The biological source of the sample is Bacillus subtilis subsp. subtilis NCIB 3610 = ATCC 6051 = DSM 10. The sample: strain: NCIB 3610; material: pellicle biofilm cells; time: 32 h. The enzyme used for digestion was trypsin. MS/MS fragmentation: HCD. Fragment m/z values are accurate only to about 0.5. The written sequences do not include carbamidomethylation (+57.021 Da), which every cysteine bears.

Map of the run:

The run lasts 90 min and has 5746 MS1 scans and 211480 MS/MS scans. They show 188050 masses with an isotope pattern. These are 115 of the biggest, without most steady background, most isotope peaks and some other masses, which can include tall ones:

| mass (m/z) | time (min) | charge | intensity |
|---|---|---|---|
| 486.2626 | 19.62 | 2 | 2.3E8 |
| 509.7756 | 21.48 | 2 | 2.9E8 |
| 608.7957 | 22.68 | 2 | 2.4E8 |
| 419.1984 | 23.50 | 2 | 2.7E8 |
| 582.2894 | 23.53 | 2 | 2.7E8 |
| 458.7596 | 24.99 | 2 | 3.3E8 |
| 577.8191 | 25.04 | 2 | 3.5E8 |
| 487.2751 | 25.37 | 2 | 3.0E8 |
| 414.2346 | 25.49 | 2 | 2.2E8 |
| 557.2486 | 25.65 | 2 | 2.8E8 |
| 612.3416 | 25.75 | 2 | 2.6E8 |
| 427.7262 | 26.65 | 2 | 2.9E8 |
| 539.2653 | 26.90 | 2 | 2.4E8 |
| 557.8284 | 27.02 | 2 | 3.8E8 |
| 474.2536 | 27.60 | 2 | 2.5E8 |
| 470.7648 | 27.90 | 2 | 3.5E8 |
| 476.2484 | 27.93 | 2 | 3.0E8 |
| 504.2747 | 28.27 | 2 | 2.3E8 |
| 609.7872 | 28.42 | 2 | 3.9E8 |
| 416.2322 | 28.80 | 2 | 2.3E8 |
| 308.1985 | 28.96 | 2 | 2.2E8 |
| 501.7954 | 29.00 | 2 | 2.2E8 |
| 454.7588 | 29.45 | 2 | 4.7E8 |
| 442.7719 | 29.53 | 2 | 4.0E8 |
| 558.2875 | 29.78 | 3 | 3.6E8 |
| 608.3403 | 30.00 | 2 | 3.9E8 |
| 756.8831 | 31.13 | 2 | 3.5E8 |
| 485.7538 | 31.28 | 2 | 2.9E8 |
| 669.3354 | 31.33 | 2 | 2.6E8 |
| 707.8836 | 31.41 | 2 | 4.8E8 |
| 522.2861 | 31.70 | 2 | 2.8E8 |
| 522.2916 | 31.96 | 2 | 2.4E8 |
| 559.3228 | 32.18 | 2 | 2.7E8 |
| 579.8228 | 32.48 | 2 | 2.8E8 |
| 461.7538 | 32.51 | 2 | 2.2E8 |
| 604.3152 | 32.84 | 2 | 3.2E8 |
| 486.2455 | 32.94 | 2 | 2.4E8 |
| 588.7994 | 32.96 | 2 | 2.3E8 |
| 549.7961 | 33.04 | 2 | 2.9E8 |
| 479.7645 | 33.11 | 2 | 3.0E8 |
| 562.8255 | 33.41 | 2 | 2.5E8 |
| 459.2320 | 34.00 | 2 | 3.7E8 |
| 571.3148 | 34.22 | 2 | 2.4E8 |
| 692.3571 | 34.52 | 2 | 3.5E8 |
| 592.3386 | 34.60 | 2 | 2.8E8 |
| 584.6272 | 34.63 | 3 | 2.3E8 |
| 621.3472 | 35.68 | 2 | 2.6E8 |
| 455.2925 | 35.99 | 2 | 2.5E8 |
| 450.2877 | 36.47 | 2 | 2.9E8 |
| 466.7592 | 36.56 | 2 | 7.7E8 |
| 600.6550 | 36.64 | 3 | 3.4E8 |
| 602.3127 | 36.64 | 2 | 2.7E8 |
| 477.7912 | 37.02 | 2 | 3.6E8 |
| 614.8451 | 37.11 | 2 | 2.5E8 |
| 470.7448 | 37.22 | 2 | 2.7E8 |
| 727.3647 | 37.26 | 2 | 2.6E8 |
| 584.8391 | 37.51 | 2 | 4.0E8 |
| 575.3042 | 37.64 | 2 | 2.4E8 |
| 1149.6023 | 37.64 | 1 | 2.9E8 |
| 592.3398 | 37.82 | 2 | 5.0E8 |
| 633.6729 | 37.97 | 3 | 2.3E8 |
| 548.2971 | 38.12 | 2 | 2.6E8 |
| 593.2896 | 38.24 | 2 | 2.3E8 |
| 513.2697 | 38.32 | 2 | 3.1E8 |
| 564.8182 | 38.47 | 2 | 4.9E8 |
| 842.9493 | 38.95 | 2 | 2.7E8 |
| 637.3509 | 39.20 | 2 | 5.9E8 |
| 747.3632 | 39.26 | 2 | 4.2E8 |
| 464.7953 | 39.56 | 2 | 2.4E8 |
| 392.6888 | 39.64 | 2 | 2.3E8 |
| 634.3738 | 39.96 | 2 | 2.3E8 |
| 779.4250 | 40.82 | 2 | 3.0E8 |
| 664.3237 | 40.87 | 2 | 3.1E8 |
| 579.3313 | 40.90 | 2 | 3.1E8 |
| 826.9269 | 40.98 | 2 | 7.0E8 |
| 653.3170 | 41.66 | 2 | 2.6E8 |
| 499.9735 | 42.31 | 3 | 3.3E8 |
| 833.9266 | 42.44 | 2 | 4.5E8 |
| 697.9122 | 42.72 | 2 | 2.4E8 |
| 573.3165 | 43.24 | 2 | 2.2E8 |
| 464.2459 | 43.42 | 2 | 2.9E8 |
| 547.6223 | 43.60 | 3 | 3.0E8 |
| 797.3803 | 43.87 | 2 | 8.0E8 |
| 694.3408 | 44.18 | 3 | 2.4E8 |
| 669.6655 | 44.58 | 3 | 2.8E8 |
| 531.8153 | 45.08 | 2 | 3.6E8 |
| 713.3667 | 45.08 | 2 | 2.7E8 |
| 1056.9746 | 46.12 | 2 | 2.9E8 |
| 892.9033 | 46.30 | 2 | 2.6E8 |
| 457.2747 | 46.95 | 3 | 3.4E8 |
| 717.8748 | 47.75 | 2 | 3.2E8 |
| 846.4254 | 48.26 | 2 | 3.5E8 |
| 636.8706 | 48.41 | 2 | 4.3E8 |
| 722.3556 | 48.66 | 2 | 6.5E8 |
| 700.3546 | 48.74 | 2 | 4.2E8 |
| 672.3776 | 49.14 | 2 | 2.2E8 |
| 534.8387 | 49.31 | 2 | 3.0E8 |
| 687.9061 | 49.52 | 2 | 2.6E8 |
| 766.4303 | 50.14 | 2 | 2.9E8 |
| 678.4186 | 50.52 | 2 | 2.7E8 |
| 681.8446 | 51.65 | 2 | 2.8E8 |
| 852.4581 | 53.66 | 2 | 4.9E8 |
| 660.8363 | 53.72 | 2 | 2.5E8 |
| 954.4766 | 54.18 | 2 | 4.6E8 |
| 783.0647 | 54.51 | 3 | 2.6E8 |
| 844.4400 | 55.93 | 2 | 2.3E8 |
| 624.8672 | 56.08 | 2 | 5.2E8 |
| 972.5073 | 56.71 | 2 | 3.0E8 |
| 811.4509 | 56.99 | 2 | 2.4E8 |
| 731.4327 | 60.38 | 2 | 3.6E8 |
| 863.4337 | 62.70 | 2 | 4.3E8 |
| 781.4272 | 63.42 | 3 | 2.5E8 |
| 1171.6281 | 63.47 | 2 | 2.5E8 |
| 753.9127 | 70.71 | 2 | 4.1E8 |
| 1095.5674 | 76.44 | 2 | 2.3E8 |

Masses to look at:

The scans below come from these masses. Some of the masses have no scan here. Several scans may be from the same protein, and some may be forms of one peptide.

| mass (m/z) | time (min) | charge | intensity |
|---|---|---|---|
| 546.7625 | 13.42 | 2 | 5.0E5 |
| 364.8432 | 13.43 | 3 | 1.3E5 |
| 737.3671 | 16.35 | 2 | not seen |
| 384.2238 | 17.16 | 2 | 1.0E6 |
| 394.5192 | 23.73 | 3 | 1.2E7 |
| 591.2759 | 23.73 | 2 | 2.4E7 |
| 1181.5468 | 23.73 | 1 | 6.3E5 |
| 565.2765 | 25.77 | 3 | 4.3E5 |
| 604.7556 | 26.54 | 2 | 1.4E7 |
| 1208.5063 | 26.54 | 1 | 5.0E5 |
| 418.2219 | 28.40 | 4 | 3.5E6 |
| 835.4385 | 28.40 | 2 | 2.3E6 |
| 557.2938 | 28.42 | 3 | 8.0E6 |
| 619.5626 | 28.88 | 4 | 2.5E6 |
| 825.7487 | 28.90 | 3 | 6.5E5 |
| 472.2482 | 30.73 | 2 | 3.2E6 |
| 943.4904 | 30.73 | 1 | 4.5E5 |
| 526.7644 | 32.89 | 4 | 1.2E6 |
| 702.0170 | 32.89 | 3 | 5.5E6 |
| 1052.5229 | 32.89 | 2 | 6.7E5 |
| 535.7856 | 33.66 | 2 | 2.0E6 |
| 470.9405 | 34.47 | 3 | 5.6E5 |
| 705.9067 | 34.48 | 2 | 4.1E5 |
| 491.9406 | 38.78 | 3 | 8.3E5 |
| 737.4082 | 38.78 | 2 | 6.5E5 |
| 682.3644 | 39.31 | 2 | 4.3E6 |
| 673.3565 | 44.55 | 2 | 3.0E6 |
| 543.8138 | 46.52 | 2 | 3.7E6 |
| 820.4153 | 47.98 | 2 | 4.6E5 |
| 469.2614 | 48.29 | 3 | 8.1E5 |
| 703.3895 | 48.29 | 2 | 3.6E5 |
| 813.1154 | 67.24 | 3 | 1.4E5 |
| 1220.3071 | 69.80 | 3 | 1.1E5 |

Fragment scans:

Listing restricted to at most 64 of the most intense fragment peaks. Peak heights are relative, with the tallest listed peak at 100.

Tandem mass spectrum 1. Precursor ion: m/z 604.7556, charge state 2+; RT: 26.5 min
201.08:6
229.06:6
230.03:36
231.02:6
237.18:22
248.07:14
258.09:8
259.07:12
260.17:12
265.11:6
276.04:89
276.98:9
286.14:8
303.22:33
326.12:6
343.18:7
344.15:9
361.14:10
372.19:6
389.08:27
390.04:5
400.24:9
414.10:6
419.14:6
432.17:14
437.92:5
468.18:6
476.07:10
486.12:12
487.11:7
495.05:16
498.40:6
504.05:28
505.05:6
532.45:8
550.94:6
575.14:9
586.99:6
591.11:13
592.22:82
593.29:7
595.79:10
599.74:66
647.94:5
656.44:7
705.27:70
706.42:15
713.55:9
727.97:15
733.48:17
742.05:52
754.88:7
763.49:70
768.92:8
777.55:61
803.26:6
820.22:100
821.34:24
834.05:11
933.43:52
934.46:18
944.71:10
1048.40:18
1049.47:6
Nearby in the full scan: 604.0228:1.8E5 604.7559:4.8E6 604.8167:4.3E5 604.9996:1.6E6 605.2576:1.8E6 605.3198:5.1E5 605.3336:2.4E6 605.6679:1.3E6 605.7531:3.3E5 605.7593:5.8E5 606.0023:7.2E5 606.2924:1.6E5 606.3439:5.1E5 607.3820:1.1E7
Potential peptides: {"CDLDICEQR": "very high"}
Protein: Probable adenylyl-sulfate kinase (cysC, O34577)
Peak annotations: 820.22 is y6, 276.04 is b2, 592.22 is y4, 705.27 is y5, 933.43 is y7, 303.22 is y2, 504.05 is b4, 389.08 is b3, 821.34 is y6 M+1, 934.46 is y7 M+1, 1048.40 is y8, 706.42 is y5 M+1, 432.17 is y3, 248.07 is a2, 486.12 is b4-H2O, 595.79 is precursor-H2O^2+, 361.14 is a3, 575.14 is y4-NH3, 344.15 is y5-H2O^2+, 286.14 is y2-NH3, 258.09 is b2-H2O, 593.29 is y4 M+1, 803.26 is y6-NH3, 414.10 is y3-H2O, 1049.47 is y8 M+1, 505.05 is b4 M+1, 390.04 is b3 M+1

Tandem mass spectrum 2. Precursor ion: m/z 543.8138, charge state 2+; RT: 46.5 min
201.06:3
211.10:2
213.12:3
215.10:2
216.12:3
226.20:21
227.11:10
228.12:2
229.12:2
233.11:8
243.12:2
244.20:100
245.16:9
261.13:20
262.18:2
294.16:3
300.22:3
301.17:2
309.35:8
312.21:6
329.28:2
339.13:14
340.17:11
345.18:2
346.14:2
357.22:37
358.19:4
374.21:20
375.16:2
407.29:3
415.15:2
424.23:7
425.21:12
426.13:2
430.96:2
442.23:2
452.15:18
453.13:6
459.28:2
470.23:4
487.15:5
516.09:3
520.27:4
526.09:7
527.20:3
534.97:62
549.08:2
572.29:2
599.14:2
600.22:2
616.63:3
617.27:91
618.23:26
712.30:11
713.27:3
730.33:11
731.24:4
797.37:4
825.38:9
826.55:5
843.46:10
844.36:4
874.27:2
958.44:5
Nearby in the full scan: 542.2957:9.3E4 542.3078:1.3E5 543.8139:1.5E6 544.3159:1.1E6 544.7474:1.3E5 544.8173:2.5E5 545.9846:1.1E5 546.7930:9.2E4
Potential peptides: {"QDLIPYLPK": "high"}
Peak annotations: 244.20 is y2 or b2, 617.27 is y5, 534.97 is precursor-H2O^2+, 357.22 is y3 or b3, 618.23 is y5 M+1, 226.20 is b2-H2O or y2-H2O, 261.13 is y4^2+, 452.15 is b4-H2O, 339.13 is b3-H2O or y3-H2O, 712.30 is b6-H2O, 730.33 is y6 or b6, 843.46 is b7 or y7, 825.38 is b7-H2O, 309.35 is y5^2+, 958.44 is y8, 470.23 is b4, 520.27 is y4, 216.12 is a2, 600.22 is y5-NH3, 329.28 is a3

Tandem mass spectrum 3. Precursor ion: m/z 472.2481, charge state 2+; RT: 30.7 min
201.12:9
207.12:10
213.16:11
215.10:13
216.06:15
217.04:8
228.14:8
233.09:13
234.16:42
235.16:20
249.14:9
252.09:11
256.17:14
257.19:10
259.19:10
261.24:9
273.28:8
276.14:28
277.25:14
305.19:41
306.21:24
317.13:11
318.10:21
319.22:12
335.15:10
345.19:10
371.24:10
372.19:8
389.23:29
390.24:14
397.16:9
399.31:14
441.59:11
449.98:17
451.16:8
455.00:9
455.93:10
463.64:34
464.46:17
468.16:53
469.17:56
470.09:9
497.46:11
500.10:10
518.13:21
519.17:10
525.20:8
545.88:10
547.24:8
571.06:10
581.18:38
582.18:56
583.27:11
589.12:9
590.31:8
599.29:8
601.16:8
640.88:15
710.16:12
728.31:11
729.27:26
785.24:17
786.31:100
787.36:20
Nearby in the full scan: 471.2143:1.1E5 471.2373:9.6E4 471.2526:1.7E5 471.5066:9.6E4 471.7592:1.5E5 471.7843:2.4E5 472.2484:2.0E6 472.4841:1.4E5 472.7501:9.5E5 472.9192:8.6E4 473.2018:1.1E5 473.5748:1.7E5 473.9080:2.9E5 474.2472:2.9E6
Potential peptides: {"GTGFLYASK": "very high"}
Protein: Putative cysteine desulfurase IscS 1 (iscS1, O34599)
Peak annotations: 468.16 is y4, 234.16 is y2, 305.19 is y3, 581.18 is y5, 785.24 is y7, 216.06 is b3, 710.16 is b7, 728.31 is y6, 345.19 is b4-H2O

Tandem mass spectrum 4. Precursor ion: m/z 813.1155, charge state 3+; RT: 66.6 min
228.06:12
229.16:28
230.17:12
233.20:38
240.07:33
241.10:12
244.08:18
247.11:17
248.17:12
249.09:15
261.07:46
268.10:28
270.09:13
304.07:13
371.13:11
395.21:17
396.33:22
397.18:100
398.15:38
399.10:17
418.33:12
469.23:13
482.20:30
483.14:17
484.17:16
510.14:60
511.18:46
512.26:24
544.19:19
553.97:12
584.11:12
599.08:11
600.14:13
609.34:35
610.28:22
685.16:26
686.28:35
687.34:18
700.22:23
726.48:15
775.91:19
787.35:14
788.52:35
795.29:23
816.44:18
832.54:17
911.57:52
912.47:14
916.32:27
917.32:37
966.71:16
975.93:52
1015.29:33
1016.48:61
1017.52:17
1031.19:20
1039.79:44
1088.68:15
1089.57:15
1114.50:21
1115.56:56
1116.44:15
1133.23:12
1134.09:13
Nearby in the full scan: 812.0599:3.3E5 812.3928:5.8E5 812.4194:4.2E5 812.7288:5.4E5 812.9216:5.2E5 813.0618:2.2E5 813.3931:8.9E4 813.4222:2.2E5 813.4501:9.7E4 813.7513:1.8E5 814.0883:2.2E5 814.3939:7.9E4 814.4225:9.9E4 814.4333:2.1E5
Potential peptides: {"LFVQQGTIVITAFISPFREDR": "high"}
Protein: Probable adenylyl-sulfate kinase (cysC, O34577)
Peak annotations: 975.93 is y17^2+, 911.57 is y16^2+, 261.07 is b2, 1039.79 is y18^2+, 233.20 is a2, 775.91 is y13^2+, 832.54 is y14^2+, 726.48 is y12^2+ or y19^3+, 1089.57 is y19^2+

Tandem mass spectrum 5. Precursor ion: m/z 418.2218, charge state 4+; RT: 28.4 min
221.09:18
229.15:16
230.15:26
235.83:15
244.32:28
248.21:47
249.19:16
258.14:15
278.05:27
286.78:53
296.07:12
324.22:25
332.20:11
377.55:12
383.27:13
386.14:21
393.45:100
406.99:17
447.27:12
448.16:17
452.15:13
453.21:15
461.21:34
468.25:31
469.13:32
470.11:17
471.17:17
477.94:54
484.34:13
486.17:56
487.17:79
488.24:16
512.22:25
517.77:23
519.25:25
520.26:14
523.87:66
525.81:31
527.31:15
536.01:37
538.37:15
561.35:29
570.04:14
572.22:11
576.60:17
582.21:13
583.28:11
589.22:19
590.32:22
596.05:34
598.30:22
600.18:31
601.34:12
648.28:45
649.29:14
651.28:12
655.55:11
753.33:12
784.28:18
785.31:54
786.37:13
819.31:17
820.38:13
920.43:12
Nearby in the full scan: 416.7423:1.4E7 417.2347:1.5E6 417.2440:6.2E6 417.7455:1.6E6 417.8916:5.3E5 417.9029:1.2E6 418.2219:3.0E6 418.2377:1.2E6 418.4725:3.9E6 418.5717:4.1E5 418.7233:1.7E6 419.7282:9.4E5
Potential peptides: {"TNRDIVWHEASITK": "very high"}
Protein: Probable adenylyl-sulfate kinase (cysC, O34577)
Peak annotations: 393.45 is y7^2+, 487.17 is b4, 523.87 is y13^3+, 486.17 is y8^2+, 785.31 is y7, 248.21 is y2, 648.28 is y6, 536.01 is y9^2+, 469.13 is b4-H2O, 600.18 is b5, 512.22 is b8^2+, 519.25 is y5, 448.16 is y4, 488.24 is b4 M+1, 649.29 is y6 M+1, 786.37 is y7 M+1, 582.21 is b5-H2O, 601.34 is b5 M+1, 655.55 is b11^2+, 572.22 is a5

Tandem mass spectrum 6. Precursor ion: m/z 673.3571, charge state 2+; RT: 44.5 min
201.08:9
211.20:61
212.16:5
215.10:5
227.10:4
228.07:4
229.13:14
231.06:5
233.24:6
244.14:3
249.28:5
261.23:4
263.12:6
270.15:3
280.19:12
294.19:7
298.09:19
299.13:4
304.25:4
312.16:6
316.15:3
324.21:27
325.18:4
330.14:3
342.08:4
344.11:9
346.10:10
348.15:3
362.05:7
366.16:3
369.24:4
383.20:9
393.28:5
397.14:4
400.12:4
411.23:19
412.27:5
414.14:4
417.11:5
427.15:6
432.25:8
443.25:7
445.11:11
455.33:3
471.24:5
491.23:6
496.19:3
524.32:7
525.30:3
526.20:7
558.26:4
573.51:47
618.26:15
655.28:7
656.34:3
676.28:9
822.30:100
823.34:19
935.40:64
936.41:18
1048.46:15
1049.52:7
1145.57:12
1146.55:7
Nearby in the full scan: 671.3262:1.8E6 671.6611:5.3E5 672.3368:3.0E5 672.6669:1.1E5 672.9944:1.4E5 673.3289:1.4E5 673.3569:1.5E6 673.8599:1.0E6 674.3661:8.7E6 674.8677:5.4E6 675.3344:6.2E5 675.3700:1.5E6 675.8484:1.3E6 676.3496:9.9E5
Potential peptides: {"LSPLLFGGEQER": "very high"}
Protein: Putative cysteine desulfurase IscS 1 (iscS1, O34599)
Peak annotations: 822.30 is y7, 935.40 is y8, 573.51 is y10^2+, 411.23 is b4, 823.34 is y7 M+1, 298.09 is b3, 936.41 is y8 M+1, 1048.46 is y9, 618.26 is y5, 280.19 is b3-H2O, 1145.57 is y10, 201.08 is b2, 383.20 is a4, 432.25 is y3, 524.32 is b5, 1049.52 is y9 M+1, 1146.55 is y10 M+1, 412.27 is b4 M+1, 393.28 is b4-H2O, 304.25 is y2, 414.14 is y3-H2O, 525.30 is b5 M+1, 270.15 is a3

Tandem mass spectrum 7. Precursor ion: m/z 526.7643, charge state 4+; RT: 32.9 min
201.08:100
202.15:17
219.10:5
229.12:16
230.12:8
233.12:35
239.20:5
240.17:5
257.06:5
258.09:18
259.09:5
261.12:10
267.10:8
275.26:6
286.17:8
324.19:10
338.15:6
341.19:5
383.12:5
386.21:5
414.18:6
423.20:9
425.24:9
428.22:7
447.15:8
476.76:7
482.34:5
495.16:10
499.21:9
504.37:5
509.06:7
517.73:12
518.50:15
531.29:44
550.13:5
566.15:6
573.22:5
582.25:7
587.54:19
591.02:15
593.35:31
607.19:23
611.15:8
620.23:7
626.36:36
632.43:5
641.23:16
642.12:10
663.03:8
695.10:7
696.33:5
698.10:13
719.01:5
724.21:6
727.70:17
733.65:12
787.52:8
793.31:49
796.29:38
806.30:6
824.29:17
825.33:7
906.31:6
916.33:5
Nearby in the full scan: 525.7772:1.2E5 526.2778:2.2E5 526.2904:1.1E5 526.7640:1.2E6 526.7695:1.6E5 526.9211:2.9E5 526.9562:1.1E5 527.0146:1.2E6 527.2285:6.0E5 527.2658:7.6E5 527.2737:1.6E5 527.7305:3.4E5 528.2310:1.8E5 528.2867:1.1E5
Potential peptides: {"DIVWHEASITKEEYQQK": "very high"}
Protein: Probable adenylyl-sulfate kinase (cysC, O34577)
Peak annotations: 201.08 is a2, 531.29 is y13^3+, 796.29 is y13^2+, 626.36 is y15^3+, 593.35 is y14^3+, 258.09 is y2-NH3 or b4^2+, 824.29 is y6, 727.70 is y12^2+, 641.23 is b11^2+, 229.12 is b2, 518.50 is y8-H2O^2+, 663.03 is y11^2+, 825.33 is y6 M+1, 806.30 is y6-H2O, 566.15 is y4, 275.26 is y2, 386.21 is y3-NH3

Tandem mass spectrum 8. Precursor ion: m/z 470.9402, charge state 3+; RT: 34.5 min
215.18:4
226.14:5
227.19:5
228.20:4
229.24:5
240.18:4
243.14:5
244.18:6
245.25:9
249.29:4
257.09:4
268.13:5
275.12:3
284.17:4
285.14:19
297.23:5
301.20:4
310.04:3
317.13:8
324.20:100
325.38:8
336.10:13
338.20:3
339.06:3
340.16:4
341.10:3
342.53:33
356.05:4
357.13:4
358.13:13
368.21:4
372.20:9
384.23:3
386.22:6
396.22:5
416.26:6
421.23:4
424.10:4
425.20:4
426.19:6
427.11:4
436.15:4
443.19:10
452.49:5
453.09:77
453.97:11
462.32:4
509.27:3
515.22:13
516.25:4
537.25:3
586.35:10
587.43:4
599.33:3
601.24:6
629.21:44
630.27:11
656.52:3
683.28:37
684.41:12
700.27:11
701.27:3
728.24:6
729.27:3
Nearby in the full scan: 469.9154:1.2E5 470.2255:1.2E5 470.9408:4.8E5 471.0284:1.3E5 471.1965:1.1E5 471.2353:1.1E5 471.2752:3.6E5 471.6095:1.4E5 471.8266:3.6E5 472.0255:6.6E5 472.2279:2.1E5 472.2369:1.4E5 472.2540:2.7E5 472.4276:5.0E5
Potential peptides: {"RAGTENVPGIVGLK": "very high"}
Protein: Putative cysteine desulfurase IscS 1 (iscS1, O34599)
Peak annotations: 629.21 is b6, 683.28 is y7, 342.53 is y7^2+, 285.14 is b3, 515.22 is b5, 358.13 is a4, 684.41 is y7 M+1, 630.27 is b6 M+1, 586.35 is y6, 317.13 is y3, 416.26 is y4, 386.22 is b4, 728.24 is b7, 268.13 is b3-NH3, 368.21 is b4-H2O, 516.25 is b5 M+1, 257.09 is a3, 587.43 is y6 M+1, 729.27 is b7 M+1

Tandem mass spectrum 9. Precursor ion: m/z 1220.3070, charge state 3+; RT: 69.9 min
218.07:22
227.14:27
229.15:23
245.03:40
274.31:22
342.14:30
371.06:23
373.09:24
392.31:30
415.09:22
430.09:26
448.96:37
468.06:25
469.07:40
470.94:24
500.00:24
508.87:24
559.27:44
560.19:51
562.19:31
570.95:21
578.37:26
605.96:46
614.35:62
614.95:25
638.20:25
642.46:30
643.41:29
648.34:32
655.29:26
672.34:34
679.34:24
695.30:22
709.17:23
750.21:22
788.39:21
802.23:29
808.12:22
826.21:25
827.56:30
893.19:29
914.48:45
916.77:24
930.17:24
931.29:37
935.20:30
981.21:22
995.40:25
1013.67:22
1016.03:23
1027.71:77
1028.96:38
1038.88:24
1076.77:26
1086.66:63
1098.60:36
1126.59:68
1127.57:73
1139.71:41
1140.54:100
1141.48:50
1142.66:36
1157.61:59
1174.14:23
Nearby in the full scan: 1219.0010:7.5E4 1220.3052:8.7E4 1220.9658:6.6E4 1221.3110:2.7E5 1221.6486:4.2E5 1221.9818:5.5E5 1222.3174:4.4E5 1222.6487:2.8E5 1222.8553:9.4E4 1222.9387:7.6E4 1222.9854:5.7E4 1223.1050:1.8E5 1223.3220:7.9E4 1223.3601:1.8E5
Potential peptides: {"EALRDDTILVTVMYGNNEVGTVQPIEEIGELLK": "high"}
Protein: Putative cysteine desulfurase IscS 1 (iscS1, O34599)
Peak annotations: 1140.54 is y10, 1126.59 is b10, 614.35 is b11^2+, 1141.48 is y10 M+1, 914.48 is b8, 559.27 is y5, 672.34 is y6, 373.09 is y3, 570.95 is y10^2+

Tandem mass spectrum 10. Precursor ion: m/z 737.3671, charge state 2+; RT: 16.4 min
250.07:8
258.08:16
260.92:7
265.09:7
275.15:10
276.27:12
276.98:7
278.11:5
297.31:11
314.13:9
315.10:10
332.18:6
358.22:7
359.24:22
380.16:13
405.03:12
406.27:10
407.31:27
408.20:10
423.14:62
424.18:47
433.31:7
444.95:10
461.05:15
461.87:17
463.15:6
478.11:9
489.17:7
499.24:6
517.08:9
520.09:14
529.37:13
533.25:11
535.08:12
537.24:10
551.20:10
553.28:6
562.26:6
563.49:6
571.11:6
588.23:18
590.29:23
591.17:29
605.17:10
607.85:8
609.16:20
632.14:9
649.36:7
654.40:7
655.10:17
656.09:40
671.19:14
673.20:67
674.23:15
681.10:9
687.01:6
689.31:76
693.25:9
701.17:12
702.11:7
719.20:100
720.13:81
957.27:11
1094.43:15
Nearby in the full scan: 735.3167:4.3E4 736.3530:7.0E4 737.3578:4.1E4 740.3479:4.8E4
Potential peptides: {"IEHHAVLHTCEK": "very high"}
Protein: Putative cysteine desulfurase IscS 1 (iscS1, O34599)
Peak annotations: 588.23 is b5, 258.08 is y2-H2O, 1094.43 is y9, 520.09 is y4-NH3 or b9^2+, 380.16 is b3, 276.27 is y2, 957.27 is y8, 537.24 is y4, 681.10 is y11^2+, 517.08 is b4, 489.17 is a4, 499.24 is b4-H2O

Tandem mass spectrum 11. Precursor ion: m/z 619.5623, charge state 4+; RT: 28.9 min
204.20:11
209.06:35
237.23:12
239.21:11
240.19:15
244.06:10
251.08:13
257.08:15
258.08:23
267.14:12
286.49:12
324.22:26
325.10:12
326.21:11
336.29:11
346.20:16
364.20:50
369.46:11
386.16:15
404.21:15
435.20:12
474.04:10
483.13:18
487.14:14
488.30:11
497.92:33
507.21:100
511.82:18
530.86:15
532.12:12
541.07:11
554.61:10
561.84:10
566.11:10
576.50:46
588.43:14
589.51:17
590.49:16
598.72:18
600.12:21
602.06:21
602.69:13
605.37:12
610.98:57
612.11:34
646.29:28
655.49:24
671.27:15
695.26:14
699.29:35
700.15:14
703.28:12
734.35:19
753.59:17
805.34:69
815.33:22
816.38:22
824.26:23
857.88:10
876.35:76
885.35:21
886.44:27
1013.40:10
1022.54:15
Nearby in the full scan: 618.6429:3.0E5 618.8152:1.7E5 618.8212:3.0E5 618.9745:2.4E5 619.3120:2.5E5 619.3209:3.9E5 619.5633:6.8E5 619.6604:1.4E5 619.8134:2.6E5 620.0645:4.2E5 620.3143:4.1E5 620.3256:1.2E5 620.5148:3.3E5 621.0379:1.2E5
Against scan 7, the neutral mass is about 371.19 Da heavier. The peaks in common include that scan's y4 and y6. Shifted by that mass: that scan's b2 to 600.12 (b5 here).
Potential peptides: {"TNRDIVWHEASITKEEYQQK": "very high"}
Protein: Probable adenylyl-sulfate kinase (cysC, O34577)
Peak annotations: 576.50 is b9^2+, 699.29 is b6, 655.49 is b11^2+, 258.08 is y2-NH3, 824.26 is y6, 600.12 is b5, 885.35 is b7, 511.82 is b8^2+, 386.16 is y3-NH3, 1022.54 is b8, 257.08 is y2-H2O, 487.14 is b4, 700.15 is b6 M+1, 695.26 is y5, 244.06 is b4^2+, 566.11 is y4

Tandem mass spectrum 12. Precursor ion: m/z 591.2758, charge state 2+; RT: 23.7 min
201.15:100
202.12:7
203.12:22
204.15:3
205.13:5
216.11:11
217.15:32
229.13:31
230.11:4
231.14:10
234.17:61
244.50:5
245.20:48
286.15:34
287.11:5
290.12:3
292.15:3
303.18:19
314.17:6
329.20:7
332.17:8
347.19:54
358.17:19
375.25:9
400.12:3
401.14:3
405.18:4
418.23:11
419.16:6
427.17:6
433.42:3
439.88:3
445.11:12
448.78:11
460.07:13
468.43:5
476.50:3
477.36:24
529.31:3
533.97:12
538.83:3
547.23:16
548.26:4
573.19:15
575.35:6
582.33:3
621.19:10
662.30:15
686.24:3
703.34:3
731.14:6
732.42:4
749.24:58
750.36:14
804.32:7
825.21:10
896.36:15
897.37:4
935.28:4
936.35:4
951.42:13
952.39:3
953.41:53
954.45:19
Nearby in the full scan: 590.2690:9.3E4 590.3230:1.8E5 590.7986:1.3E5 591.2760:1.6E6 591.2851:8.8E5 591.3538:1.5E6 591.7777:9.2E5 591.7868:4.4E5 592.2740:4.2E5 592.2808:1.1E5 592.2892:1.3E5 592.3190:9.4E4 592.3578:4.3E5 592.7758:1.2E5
Potential peptides: {"DLGFSDEDRK": "very high"}
Protein: Probable adenylyl-sulfate kinase (cysC, O34577)
Peak annotations: 201.15 is a2, 749.24 is y6, 953.41 is y8, 286.15 is b3, 229.13 is b2, 477.36 is y8^2+, 303.18 is y2, 954.45 is y8 M+1, 547.23 is y4, 662.30 is y5, 896.36 is y7, 750.36 is y6 M+1, 533.97 is y9^2+, 448.78 is y7^2+, 418.23 is y3, 375.25 is y6^2+, 405.18 is a4, 548.26 is y4 M+1, 897.37 is y7 M+1, 582.33 is precursor-H2O^2+, 401.14 is y3-NH3, 400.12 is y3-H2O, 529.31 is y4-H2O

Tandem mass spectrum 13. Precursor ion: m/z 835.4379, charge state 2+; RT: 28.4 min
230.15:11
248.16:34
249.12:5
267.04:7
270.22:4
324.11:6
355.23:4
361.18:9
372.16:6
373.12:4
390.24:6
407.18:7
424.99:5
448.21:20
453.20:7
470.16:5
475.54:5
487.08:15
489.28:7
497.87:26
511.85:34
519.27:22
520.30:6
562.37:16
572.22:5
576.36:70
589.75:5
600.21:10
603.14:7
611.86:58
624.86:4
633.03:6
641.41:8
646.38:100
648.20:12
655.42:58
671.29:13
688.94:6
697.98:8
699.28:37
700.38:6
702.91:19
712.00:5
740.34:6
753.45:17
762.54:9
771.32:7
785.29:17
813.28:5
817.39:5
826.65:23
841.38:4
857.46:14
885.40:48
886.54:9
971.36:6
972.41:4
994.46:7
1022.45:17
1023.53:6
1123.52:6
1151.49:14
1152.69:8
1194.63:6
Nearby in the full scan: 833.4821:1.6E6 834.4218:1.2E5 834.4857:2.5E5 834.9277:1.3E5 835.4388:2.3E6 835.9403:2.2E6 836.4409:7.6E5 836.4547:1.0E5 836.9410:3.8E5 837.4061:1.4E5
Same neutral mass as scan 5, in a different charge state and at about the same time. The peaks in common include scan 5's b5, b8^2+, b11^2+, y2, y4, y5, y6 and y7.
Potential peptides: {"TNRDIVWHEASITK": "very high"}
Protein: Probable adenylyl-sulfate kinase (cysC, O34577)
Peak annotations: 576.36 is b9^2+, 611.86 is b10^2+, 655.42 is b11^2+, 885.40 is b7, 699.28 is b6, 511.85 is b8^2+, 248.16 is y2, 826.65 is precursor-H2O^2+, 519.27 is y5, 448.21 is y4, 1022.45 is b8, 785.29 is y7, 487.08 is b4, 1151.49 is b9, 671.29 is a6, 648.20 is y6, 230.15 is y2-H2O, 600.21 is b5, 886.54 is b7 M+1, 762.54 is b13^2+, 361.18 is y3, 1152.69 is b9 M+1, 994.46 is a8, 1023.53 is b8 M+1, 971.36 is y8, 1123.52 is a9, 372.16 is b3, 520.30 is y5 M+1, 700.38 is b6 M+1, 1194.63 is a10, 470.16 is b4-NH3, 572.22 is a5, 355.23 is b3-NH3, 972.41 is y8 M+1

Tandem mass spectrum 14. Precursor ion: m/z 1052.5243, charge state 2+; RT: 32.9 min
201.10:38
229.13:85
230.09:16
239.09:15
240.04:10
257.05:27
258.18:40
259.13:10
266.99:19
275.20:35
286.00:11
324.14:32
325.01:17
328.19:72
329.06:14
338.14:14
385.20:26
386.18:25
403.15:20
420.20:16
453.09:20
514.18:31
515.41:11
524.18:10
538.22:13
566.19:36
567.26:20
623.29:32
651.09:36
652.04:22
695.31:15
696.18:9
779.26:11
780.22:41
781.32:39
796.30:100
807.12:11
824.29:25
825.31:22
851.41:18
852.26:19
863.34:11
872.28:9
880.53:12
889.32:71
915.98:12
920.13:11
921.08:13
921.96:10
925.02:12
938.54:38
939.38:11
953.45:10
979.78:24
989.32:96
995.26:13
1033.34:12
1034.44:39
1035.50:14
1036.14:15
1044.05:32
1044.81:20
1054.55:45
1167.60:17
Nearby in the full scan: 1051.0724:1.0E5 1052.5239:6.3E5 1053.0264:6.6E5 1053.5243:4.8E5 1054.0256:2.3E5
Same neutral mass as scan 7, in a different charge state and at about the same time. Shared peaks include that scan's b2, y2, y4, y6 and y13^2+.
Potential peptides: {"DIVWHEASITKEEYQQK": "very high"}
Protein: Probable adenylyl-sulfate kinase (cysC, O34577)
Peak annotations: 796.30 is y13^2+, 229.13 is b2, 328.19 is b3, 889.32 is y14^2+, 780.22 is b6, 938.54 is y15^2+ or b8, 201.10 is a2, 566.19 is y4, 651.09 is b5, 275.20 is y2, 623.29 is a5, 514.18 is b4, 257.05 is y2-H2O, 385.20 is y3-H2O, 824.29 is y6, 403.15 is y3, 851.41 is b7, 695.31 is y5, 995.26 is y16^2+, 1033.34 is b9-H2O

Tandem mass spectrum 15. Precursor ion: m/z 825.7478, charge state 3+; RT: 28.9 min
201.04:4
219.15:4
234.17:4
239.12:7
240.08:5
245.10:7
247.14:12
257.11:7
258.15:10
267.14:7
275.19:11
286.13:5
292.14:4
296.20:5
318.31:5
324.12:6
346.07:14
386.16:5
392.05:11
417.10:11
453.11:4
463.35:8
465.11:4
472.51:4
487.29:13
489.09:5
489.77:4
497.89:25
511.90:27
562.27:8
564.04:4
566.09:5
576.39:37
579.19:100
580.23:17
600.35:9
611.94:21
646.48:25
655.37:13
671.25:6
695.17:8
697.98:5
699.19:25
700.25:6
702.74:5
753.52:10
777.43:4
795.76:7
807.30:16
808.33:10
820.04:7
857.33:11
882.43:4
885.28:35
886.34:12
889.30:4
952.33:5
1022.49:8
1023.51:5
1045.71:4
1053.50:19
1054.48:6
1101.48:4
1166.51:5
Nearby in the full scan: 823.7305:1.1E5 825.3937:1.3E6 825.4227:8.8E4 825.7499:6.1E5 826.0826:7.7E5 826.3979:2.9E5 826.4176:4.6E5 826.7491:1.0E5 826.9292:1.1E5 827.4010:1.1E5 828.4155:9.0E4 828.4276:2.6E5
The same neutral mass as scan 11, at another charge and at about the same time. Shared peaks include that scan's b4, b5, b6, b7, b8, b8^2+, b9^2+ and b11^2+.
Potential peptides: {"TNRDIVWHEASITKEEYQQK": "very high"}
Protein: Probable adenylyl-sulfate kinase (cysC, O34577)
Peak annotations: 576.39 is b9^2+, 885.28 is b7, 511.90 is b8^2+, 699.19 is b6, 646.48 is b11-H2O^2+, 611.94 is b10^2+, 1053.50 is y8, 807.30 is y6-NH3, 655.37 is b11^2+, 487.29 is b4, 886.34 is b7 M+1, 275.19 is y2, 258.15 is y2-NH3, 753.52 is b13-H2O^2+, 808.33 is y6-NH3 M+1, 600.35 is b5, 1022.49 is b8, 257.11 is y2-H2O, 1054.48 is y8 M+1, 700.25 is b6 M+1, 386.16 is y3-NH3, 1166.51 is y9, 952.33 is y7, 1023.51 is b8 M+1

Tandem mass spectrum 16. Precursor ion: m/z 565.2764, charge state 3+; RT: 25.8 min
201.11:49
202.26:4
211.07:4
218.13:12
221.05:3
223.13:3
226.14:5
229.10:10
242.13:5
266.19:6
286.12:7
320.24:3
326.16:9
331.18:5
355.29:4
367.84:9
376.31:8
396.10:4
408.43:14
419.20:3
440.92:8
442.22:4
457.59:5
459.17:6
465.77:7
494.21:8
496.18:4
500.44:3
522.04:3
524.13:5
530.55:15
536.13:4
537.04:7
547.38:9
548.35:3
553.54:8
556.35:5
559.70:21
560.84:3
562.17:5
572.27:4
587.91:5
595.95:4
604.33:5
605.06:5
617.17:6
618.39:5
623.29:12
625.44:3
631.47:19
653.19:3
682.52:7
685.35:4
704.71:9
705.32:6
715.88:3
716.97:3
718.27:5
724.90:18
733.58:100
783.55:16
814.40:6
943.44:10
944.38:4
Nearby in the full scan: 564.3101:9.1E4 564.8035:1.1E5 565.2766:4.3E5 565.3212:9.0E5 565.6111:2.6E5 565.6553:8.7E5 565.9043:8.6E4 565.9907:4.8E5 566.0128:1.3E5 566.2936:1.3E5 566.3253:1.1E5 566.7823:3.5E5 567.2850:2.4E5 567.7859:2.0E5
Relative to scan 12, this peptide measures about 512.27 Da heavier. Recurring here: scan 12's b2 and b3. Moved by the same mass, divided by the ion's charge: scan 12's y6^2+ to 631.47 (y10^2+ here), y7^2+ to 704.71 (y11^2+ here), y8^2+ to 733.58 (y12^2+ here).
Potential peptides: {"DLGFSDEDRKENIR": "very high"}
Protein: Probable adenylyl-sulfate kinase (cysC, O34577)
Peak annotations: 733.58 is y12^2+, 201.11 is a2, 559.70 is precursor-H2O^3+, 631.47 is y10^2+, 530.55 is y8^2+, 408.43 is y6^2+, 229.10 is b2, 704.71 is y11^2+, 465.77 is y7^2+, 286.12 is b3, 587.91 is y9^2+, 211.07 is b2-H2O

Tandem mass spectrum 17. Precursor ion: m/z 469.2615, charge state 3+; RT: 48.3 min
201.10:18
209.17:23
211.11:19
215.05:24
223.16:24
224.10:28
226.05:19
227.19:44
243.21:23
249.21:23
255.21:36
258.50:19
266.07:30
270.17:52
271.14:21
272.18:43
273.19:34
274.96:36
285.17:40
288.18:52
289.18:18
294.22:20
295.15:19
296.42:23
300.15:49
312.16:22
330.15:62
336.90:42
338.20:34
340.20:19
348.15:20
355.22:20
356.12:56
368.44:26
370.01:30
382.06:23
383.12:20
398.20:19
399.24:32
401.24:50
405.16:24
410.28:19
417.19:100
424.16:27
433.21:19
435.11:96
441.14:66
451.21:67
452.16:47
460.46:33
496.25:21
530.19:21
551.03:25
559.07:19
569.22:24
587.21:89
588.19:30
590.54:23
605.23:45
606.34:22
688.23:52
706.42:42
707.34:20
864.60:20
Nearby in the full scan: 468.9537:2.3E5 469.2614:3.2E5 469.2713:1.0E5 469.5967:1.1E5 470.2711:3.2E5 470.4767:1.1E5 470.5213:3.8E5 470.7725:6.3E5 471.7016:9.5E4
Potential peptides: {"SSILWLTGLSGSGK": "very high"}
Protein: Probable adenylyl-sulfate kinase (cysC, O34577)
Peak annotations: 435.11 is y5, 587.21 is b5, 288.18 is b3, 401.24 is b4 or b7^2+, 605.23 is y7, 706.42 is y8, 588.19 is b5 M+1, 569.22 is b5-H2O, 606.34 is y7 M+1, 530.19 is y6-H2O or b10^2+, 707.34 is y8 M+1, 348.15 is y4, 410.28 is y9^2+

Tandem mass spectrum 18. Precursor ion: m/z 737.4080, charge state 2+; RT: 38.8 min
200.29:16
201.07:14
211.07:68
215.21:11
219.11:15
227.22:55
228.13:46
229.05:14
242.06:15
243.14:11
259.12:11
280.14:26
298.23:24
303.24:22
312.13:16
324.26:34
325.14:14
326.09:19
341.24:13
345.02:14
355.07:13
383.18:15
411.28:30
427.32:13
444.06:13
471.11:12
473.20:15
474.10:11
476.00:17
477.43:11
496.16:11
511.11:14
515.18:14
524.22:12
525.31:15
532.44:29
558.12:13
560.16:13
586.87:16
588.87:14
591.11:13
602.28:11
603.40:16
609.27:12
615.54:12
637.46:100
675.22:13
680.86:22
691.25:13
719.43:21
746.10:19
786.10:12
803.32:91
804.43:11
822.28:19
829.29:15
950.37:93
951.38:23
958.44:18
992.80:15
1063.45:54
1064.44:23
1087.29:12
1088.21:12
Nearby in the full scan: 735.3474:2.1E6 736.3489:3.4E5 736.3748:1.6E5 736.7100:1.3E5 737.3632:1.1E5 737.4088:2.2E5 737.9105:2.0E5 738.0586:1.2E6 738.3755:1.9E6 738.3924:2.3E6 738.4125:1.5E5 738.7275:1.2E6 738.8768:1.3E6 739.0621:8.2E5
Against scan 6, the neutral mass is about 128.10 Da heavier. Recurring here: that scan's b3, b4 and b5. Moved by the same mass, divided by the ion's charge: scan 6's y3 to 560.16 (y4 here), y7 to 950.37 (y8 here), y8 to 1063.45 (y9 here), y10^2+ to 637.46 (y11^2+ here).
Potential peptides: {"LSPLLFGGEQERK": "very high"}
Protein: Putative cysteine desulfurase IscS 1 (iscS1, O34599)
Peak annotations: 637.46 is y11^2+, 950.37 is y8, 803.32 is y7, 1063.45 is y9, 411.28 is b4, 532.44 is y9^2+, 280.14 is b3-H2O, 298.23 is b3, 1064.44 is y9 M+1, 951.38 is y8 M+1, 303.24 is y2, 680.86 is y12^2+, 383.18 is a4, 588.87 is y10^2+, 560.16 is y4, 524.22 is b5, 804.43 is y7 M+1

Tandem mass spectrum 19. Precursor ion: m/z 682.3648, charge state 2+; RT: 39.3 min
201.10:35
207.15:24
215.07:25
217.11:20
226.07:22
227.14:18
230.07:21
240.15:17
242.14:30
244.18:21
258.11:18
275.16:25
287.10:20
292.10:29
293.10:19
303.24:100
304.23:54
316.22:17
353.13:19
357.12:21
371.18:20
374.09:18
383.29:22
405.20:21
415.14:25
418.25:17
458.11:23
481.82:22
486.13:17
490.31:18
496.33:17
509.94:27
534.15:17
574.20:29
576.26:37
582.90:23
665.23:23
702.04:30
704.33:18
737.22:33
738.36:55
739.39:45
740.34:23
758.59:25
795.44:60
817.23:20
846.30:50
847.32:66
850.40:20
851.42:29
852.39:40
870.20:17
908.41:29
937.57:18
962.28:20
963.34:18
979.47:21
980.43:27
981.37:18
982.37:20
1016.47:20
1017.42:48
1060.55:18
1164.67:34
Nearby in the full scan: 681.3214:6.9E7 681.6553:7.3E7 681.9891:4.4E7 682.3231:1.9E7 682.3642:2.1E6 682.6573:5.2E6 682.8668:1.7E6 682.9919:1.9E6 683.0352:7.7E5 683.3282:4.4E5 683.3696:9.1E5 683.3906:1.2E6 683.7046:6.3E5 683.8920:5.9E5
Potential peptides: {"ISFGLGNTAEQVK": "high"}
Protein: Putative cysteine desulfurase IscS 1 (iscS1, O34599)
Peak annotations: 846.30 is y8, 201.10 is b2, 574.20 is y5, 405.20 is b4, 357.12 is y3-NH3, 1016.47 is y10, 490.31 is a5, 374.09 is y3, 486.13 is y4-NH3

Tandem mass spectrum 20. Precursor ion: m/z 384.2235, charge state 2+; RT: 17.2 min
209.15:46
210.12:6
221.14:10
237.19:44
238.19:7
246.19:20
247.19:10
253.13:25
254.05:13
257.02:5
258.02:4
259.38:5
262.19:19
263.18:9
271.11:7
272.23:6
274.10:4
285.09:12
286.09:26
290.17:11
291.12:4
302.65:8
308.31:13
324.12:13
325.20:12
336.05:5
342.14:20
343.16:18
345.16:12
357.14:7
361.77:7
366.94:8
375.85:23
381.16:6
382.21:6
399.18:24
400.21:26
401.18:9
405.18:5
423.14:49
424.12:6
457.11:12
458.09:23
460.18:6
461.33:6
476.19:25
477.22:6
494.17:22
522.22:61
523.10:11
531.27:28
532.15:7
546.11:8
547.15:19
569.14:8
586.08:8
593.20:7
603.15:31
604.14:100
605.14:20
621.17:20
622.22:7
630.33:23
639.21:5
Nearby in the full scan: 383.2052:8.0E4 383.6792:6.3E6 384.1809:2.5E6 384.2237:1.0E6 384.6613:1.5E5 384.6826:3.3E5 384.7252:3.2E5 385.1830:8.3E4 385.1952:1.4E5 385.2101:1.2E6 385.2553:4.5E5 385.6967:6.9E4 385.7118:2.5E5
Potential peptides: {"HVADVVK": "very high"}
Protein: Putative cysteine desulfurase IscS 1 (iscS1, O34599)
Peak annotations: 522.22 is b5, 423.14 is b4, 209.15 is a2, 237.19 is b2, 531.27 is y5, 630.33 is y6, 246.19 is y2, 345.16 is y3, 290.17 is b3-H2O, 523.10 is b5 M+1, 532.15 is y5 M+1, 460.18 is y4, 424.12 is b4 M+1, 405.18 is b4-H2O

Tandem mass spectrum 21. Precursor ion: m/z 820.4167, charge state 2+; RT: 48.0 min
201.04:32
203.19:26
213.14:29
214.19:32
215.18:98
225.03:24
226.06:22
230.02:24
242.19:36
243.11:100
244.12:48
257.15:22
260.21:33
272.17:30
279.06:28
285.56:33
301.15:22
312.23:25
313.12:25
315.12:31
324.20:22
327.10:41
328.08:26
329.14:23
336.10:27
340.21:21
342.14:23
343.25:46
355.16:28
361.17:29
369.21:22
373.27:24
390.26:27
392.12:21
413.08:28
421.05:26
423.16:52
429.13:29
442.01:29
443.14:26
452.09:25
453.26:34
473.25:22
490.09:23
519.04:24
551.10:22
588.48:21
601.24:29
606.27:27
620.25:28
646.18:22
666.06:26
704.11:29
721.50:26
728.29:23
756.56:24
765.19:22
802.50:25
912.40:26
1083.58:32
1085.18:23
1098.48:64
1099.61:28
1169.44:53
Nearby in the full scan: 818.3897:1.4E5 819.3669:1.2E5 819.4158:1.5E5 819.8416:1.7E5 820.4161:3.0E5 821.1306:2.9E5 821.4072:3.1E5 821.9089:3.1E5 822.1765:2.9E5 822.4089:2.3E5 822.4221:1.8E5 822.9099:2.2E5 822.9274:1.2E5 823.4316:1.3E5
Potential peptides: {"ELVEAGEFNEVYIK": "very high"}
Protein: Probable adenylyl-sulfate kinase (cysC, O34577)
Peak annotations: 243.11 is b2, 215.18 is a2, 1098.48 is y9, 1169.44 is y10, 423.16 is y3, 242.19 is y2-H2O, 453.26 is b4-H2O, 260.21 is y2, 1099.61 is y9 M+1, 912.40 is y7, 225.03 is b2-H2O, 728.29 is b7, 342.14 is b3, 324.20 is b3-H2O

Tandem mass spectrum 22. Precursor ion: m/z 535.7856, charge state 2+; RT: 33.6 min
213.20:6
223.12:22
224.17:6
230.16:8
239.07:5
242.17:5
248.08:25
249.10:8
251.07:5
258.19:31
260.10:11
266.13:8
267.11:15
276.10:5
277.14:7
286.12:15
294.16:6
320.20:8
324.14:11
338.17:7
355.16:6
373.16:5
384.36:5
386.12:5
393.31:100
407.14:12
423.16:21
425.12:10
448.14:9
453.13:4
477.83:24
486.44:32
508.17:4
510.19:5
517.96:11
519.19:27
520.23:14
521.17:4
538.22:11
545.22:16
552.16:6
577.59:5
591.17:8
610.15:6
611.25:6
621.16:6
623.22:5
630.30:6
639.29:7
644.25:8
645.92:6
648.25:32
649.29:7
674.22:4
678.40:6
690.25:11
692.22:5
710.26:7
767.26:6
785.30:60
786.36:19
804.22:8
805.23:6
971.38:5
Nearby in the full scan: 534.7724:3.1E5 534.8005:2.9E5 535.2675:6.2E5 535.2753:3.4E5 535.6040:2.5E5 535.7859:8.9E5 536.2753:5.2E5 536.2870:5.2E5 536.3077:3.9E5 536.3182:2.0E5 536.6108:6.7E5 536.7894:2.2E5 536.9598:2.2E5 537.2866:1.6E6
Compared with scan 5, this peptide measures about 599.30 Da lighter. Shared peaks include that scan's y2, y4, y5, y6, y7, y7^2+ and y8^2+.
Potential peptides: {"VWHEASITK": "very high"}
Protein: Probable adenylyl-sulfate kinase (cysC, O34577)
Peak annotations: 393.31 is y7^2+, 785.30 is y7, 486.44 is y8^2+, 648.25 is y6, 258.19 is a2, 519.19 is y5, 248.08 is y2, 423.16 is b3, 786.36 is y7 M+1, 286.12 is b2, 260.10 is y5^2+, 448.14 is y4, 230.16 is y2-H2O, 710.26 is b6, 649.29 is y6 M+1, 552.16 is b4, 767.26 is y7-H2O, 630.30 is y6-H2O, 692.22 is b6-H2O, 971.38 is y8, 623.22 is b5

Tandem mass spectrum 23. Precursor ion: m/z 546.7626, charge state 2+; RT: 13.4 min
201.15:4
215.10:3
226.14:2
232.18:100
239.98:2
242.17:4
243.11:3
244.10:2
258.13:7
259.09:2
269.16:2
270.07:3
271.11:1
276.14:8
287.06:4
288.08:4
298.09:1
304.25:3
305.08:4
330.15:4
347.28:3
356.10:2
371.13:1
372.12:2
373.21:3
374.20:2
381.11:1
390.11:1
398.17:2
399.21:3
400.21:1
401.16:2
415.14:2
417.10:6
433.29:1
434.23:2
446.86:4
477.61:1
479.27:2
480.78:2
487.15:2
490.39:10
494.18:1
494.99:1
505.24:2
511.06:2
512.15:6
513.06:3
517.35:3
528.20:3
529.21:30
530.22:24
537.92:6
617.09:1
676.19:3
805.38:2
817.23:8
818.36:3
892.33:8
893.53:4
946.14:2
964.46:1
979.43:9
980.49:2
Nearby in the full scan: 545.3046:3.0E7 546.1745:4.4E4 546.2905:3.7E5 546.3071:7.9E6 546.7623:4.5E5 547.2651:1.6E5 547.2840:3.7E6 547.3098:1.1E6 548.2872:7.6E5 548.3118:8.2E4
Potential peptides: {"LSSEERDEK": "very high"}
Protein: Putative cysteine desulfurase IscS 1 (iscS1, O34599)
Peak annotations: 529.21 is y4-H2O, 490.39 is y8^2+, 979.43 is y8, 276.14 is y2, 892.33 is y7, 817.23 is b7, 258.13 is y2-H2O, 417.10 is b4, 288.08 is b3, 201.15 is b2, 528.20 is b5-H2O, 818.36 is b7 M+1, 270.07 is b3-H2O, 373.21 is y3-H2O, 399.21 is b4-H2O, 676.19 is y5, 980.49 is y8 M+1

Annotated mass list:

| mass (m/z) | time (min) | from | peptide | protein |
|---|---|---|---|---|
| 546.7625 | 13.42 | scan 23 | LSSEERDEK | iscS1 |
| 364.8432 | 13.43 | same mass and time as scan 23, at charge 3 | LSSEERDEK | iscS1 |
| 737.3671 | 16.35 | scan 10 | IEHHAVLHTCEK | iscS1 |
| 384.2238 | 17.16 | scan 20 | HVADVVK | iscS1 |
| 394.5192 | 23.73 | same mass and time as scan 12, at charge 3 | DLGFSDEDRK | cysC |
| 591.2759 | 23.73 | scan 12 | DLGFSDEDRK | cysC |
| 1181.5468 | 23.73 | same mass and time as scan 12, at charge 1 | DLGFSDEDRK | cysC |
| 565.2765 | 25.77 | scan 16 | DLGFSDEDRKENIR | cysC |
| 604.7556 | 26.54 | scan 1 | CDLDICEQR | cysC |
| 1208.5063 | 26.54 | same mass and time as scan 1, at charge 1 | CDLDICEQR | cysC |
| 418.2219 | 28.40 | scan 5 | TNRDIVWHEASITK | cysC |
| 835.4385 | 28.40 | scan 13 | TNRDIVWHEASITK | cysC |
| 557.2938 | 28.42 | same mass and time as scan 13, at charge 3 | TNRDIVWHEASITK | cysC |
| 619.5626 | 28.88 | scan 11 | TNRDIVWHEASITKEEYQQK | cysC |
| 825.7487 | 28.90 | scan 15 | TNRDIVWHEASITKEEYQQK | cysC |
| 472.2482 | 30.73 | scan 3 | GTGFLYASK | iscS1 |
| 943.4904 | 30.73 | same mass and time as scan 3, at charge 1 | GTGFLYASK | iscS1 |
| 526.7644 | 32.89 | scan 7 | DIVWHEASITKEEYQQK | cysC |
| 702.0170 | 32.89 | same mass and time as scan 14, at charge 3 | DIVWHEASITKEEYQQK | cysC |
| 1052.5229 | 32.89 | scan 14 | DIVWHEASITKEEYQQK | cysC |
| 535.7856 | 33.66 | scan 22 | VWHEASITK | cysC |
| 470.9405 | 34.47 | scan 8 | RAGTENVPGIVGLK | iscS1 |
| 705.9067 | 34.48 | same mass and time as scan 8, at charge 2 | RAGTENVPGIVGLK | iscS1 |
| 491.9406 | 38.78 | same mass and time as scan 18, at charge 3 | LSPLLFGGEQERK | iscS1 |
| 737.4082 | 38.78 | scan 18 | LSPLLFGGEQERK | iscS1 |
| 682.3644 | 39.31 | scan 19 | ISFGLGNTAEQVK | iscS1 |
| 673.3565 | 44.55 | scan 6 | LSPLLFGGEQER | iscS1 |
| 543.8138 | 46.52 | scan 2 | QDLIPYLPK | - |
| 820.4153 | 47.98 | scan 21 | ELVEAGEFNEVYIK | cysC |
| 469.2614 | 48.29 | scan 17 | SSILWLTGLSGSGK | cysC |
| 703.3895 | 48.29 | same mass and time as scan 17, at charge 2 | SSILWLTGLSGSGK | cysC |
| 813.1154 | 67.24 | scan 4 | LFVQQGTIVITAFISPFREDR | cysC |
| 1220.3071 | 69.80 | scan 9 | EALRDDTILVTVMYGNNEVGTVQPIEEIGELLK | iscS1 |

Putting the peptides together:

- Scans 1, 4, 5, 7, 11, 12, 13, 14, 15, 16, 17, 21 and 22: 10 peptides of Probable adenylyl-sulfate kinase (cysC, O34577). These scans cover residues 2-21, 26-39, 72-85, 93-113 and 118-140 of its 197 residues.
- Scans 3, 6, 8, 9, 10, 18, 19, 20 and 23: 9 peptides of Putative cysteine desulfurase IscS 1 (iscS1, O34599). These scans cover residues 98-109, 135-167, 208-216, 220-232, 234-247, 252-260, 353-365 and 370-376 of its 379 residues.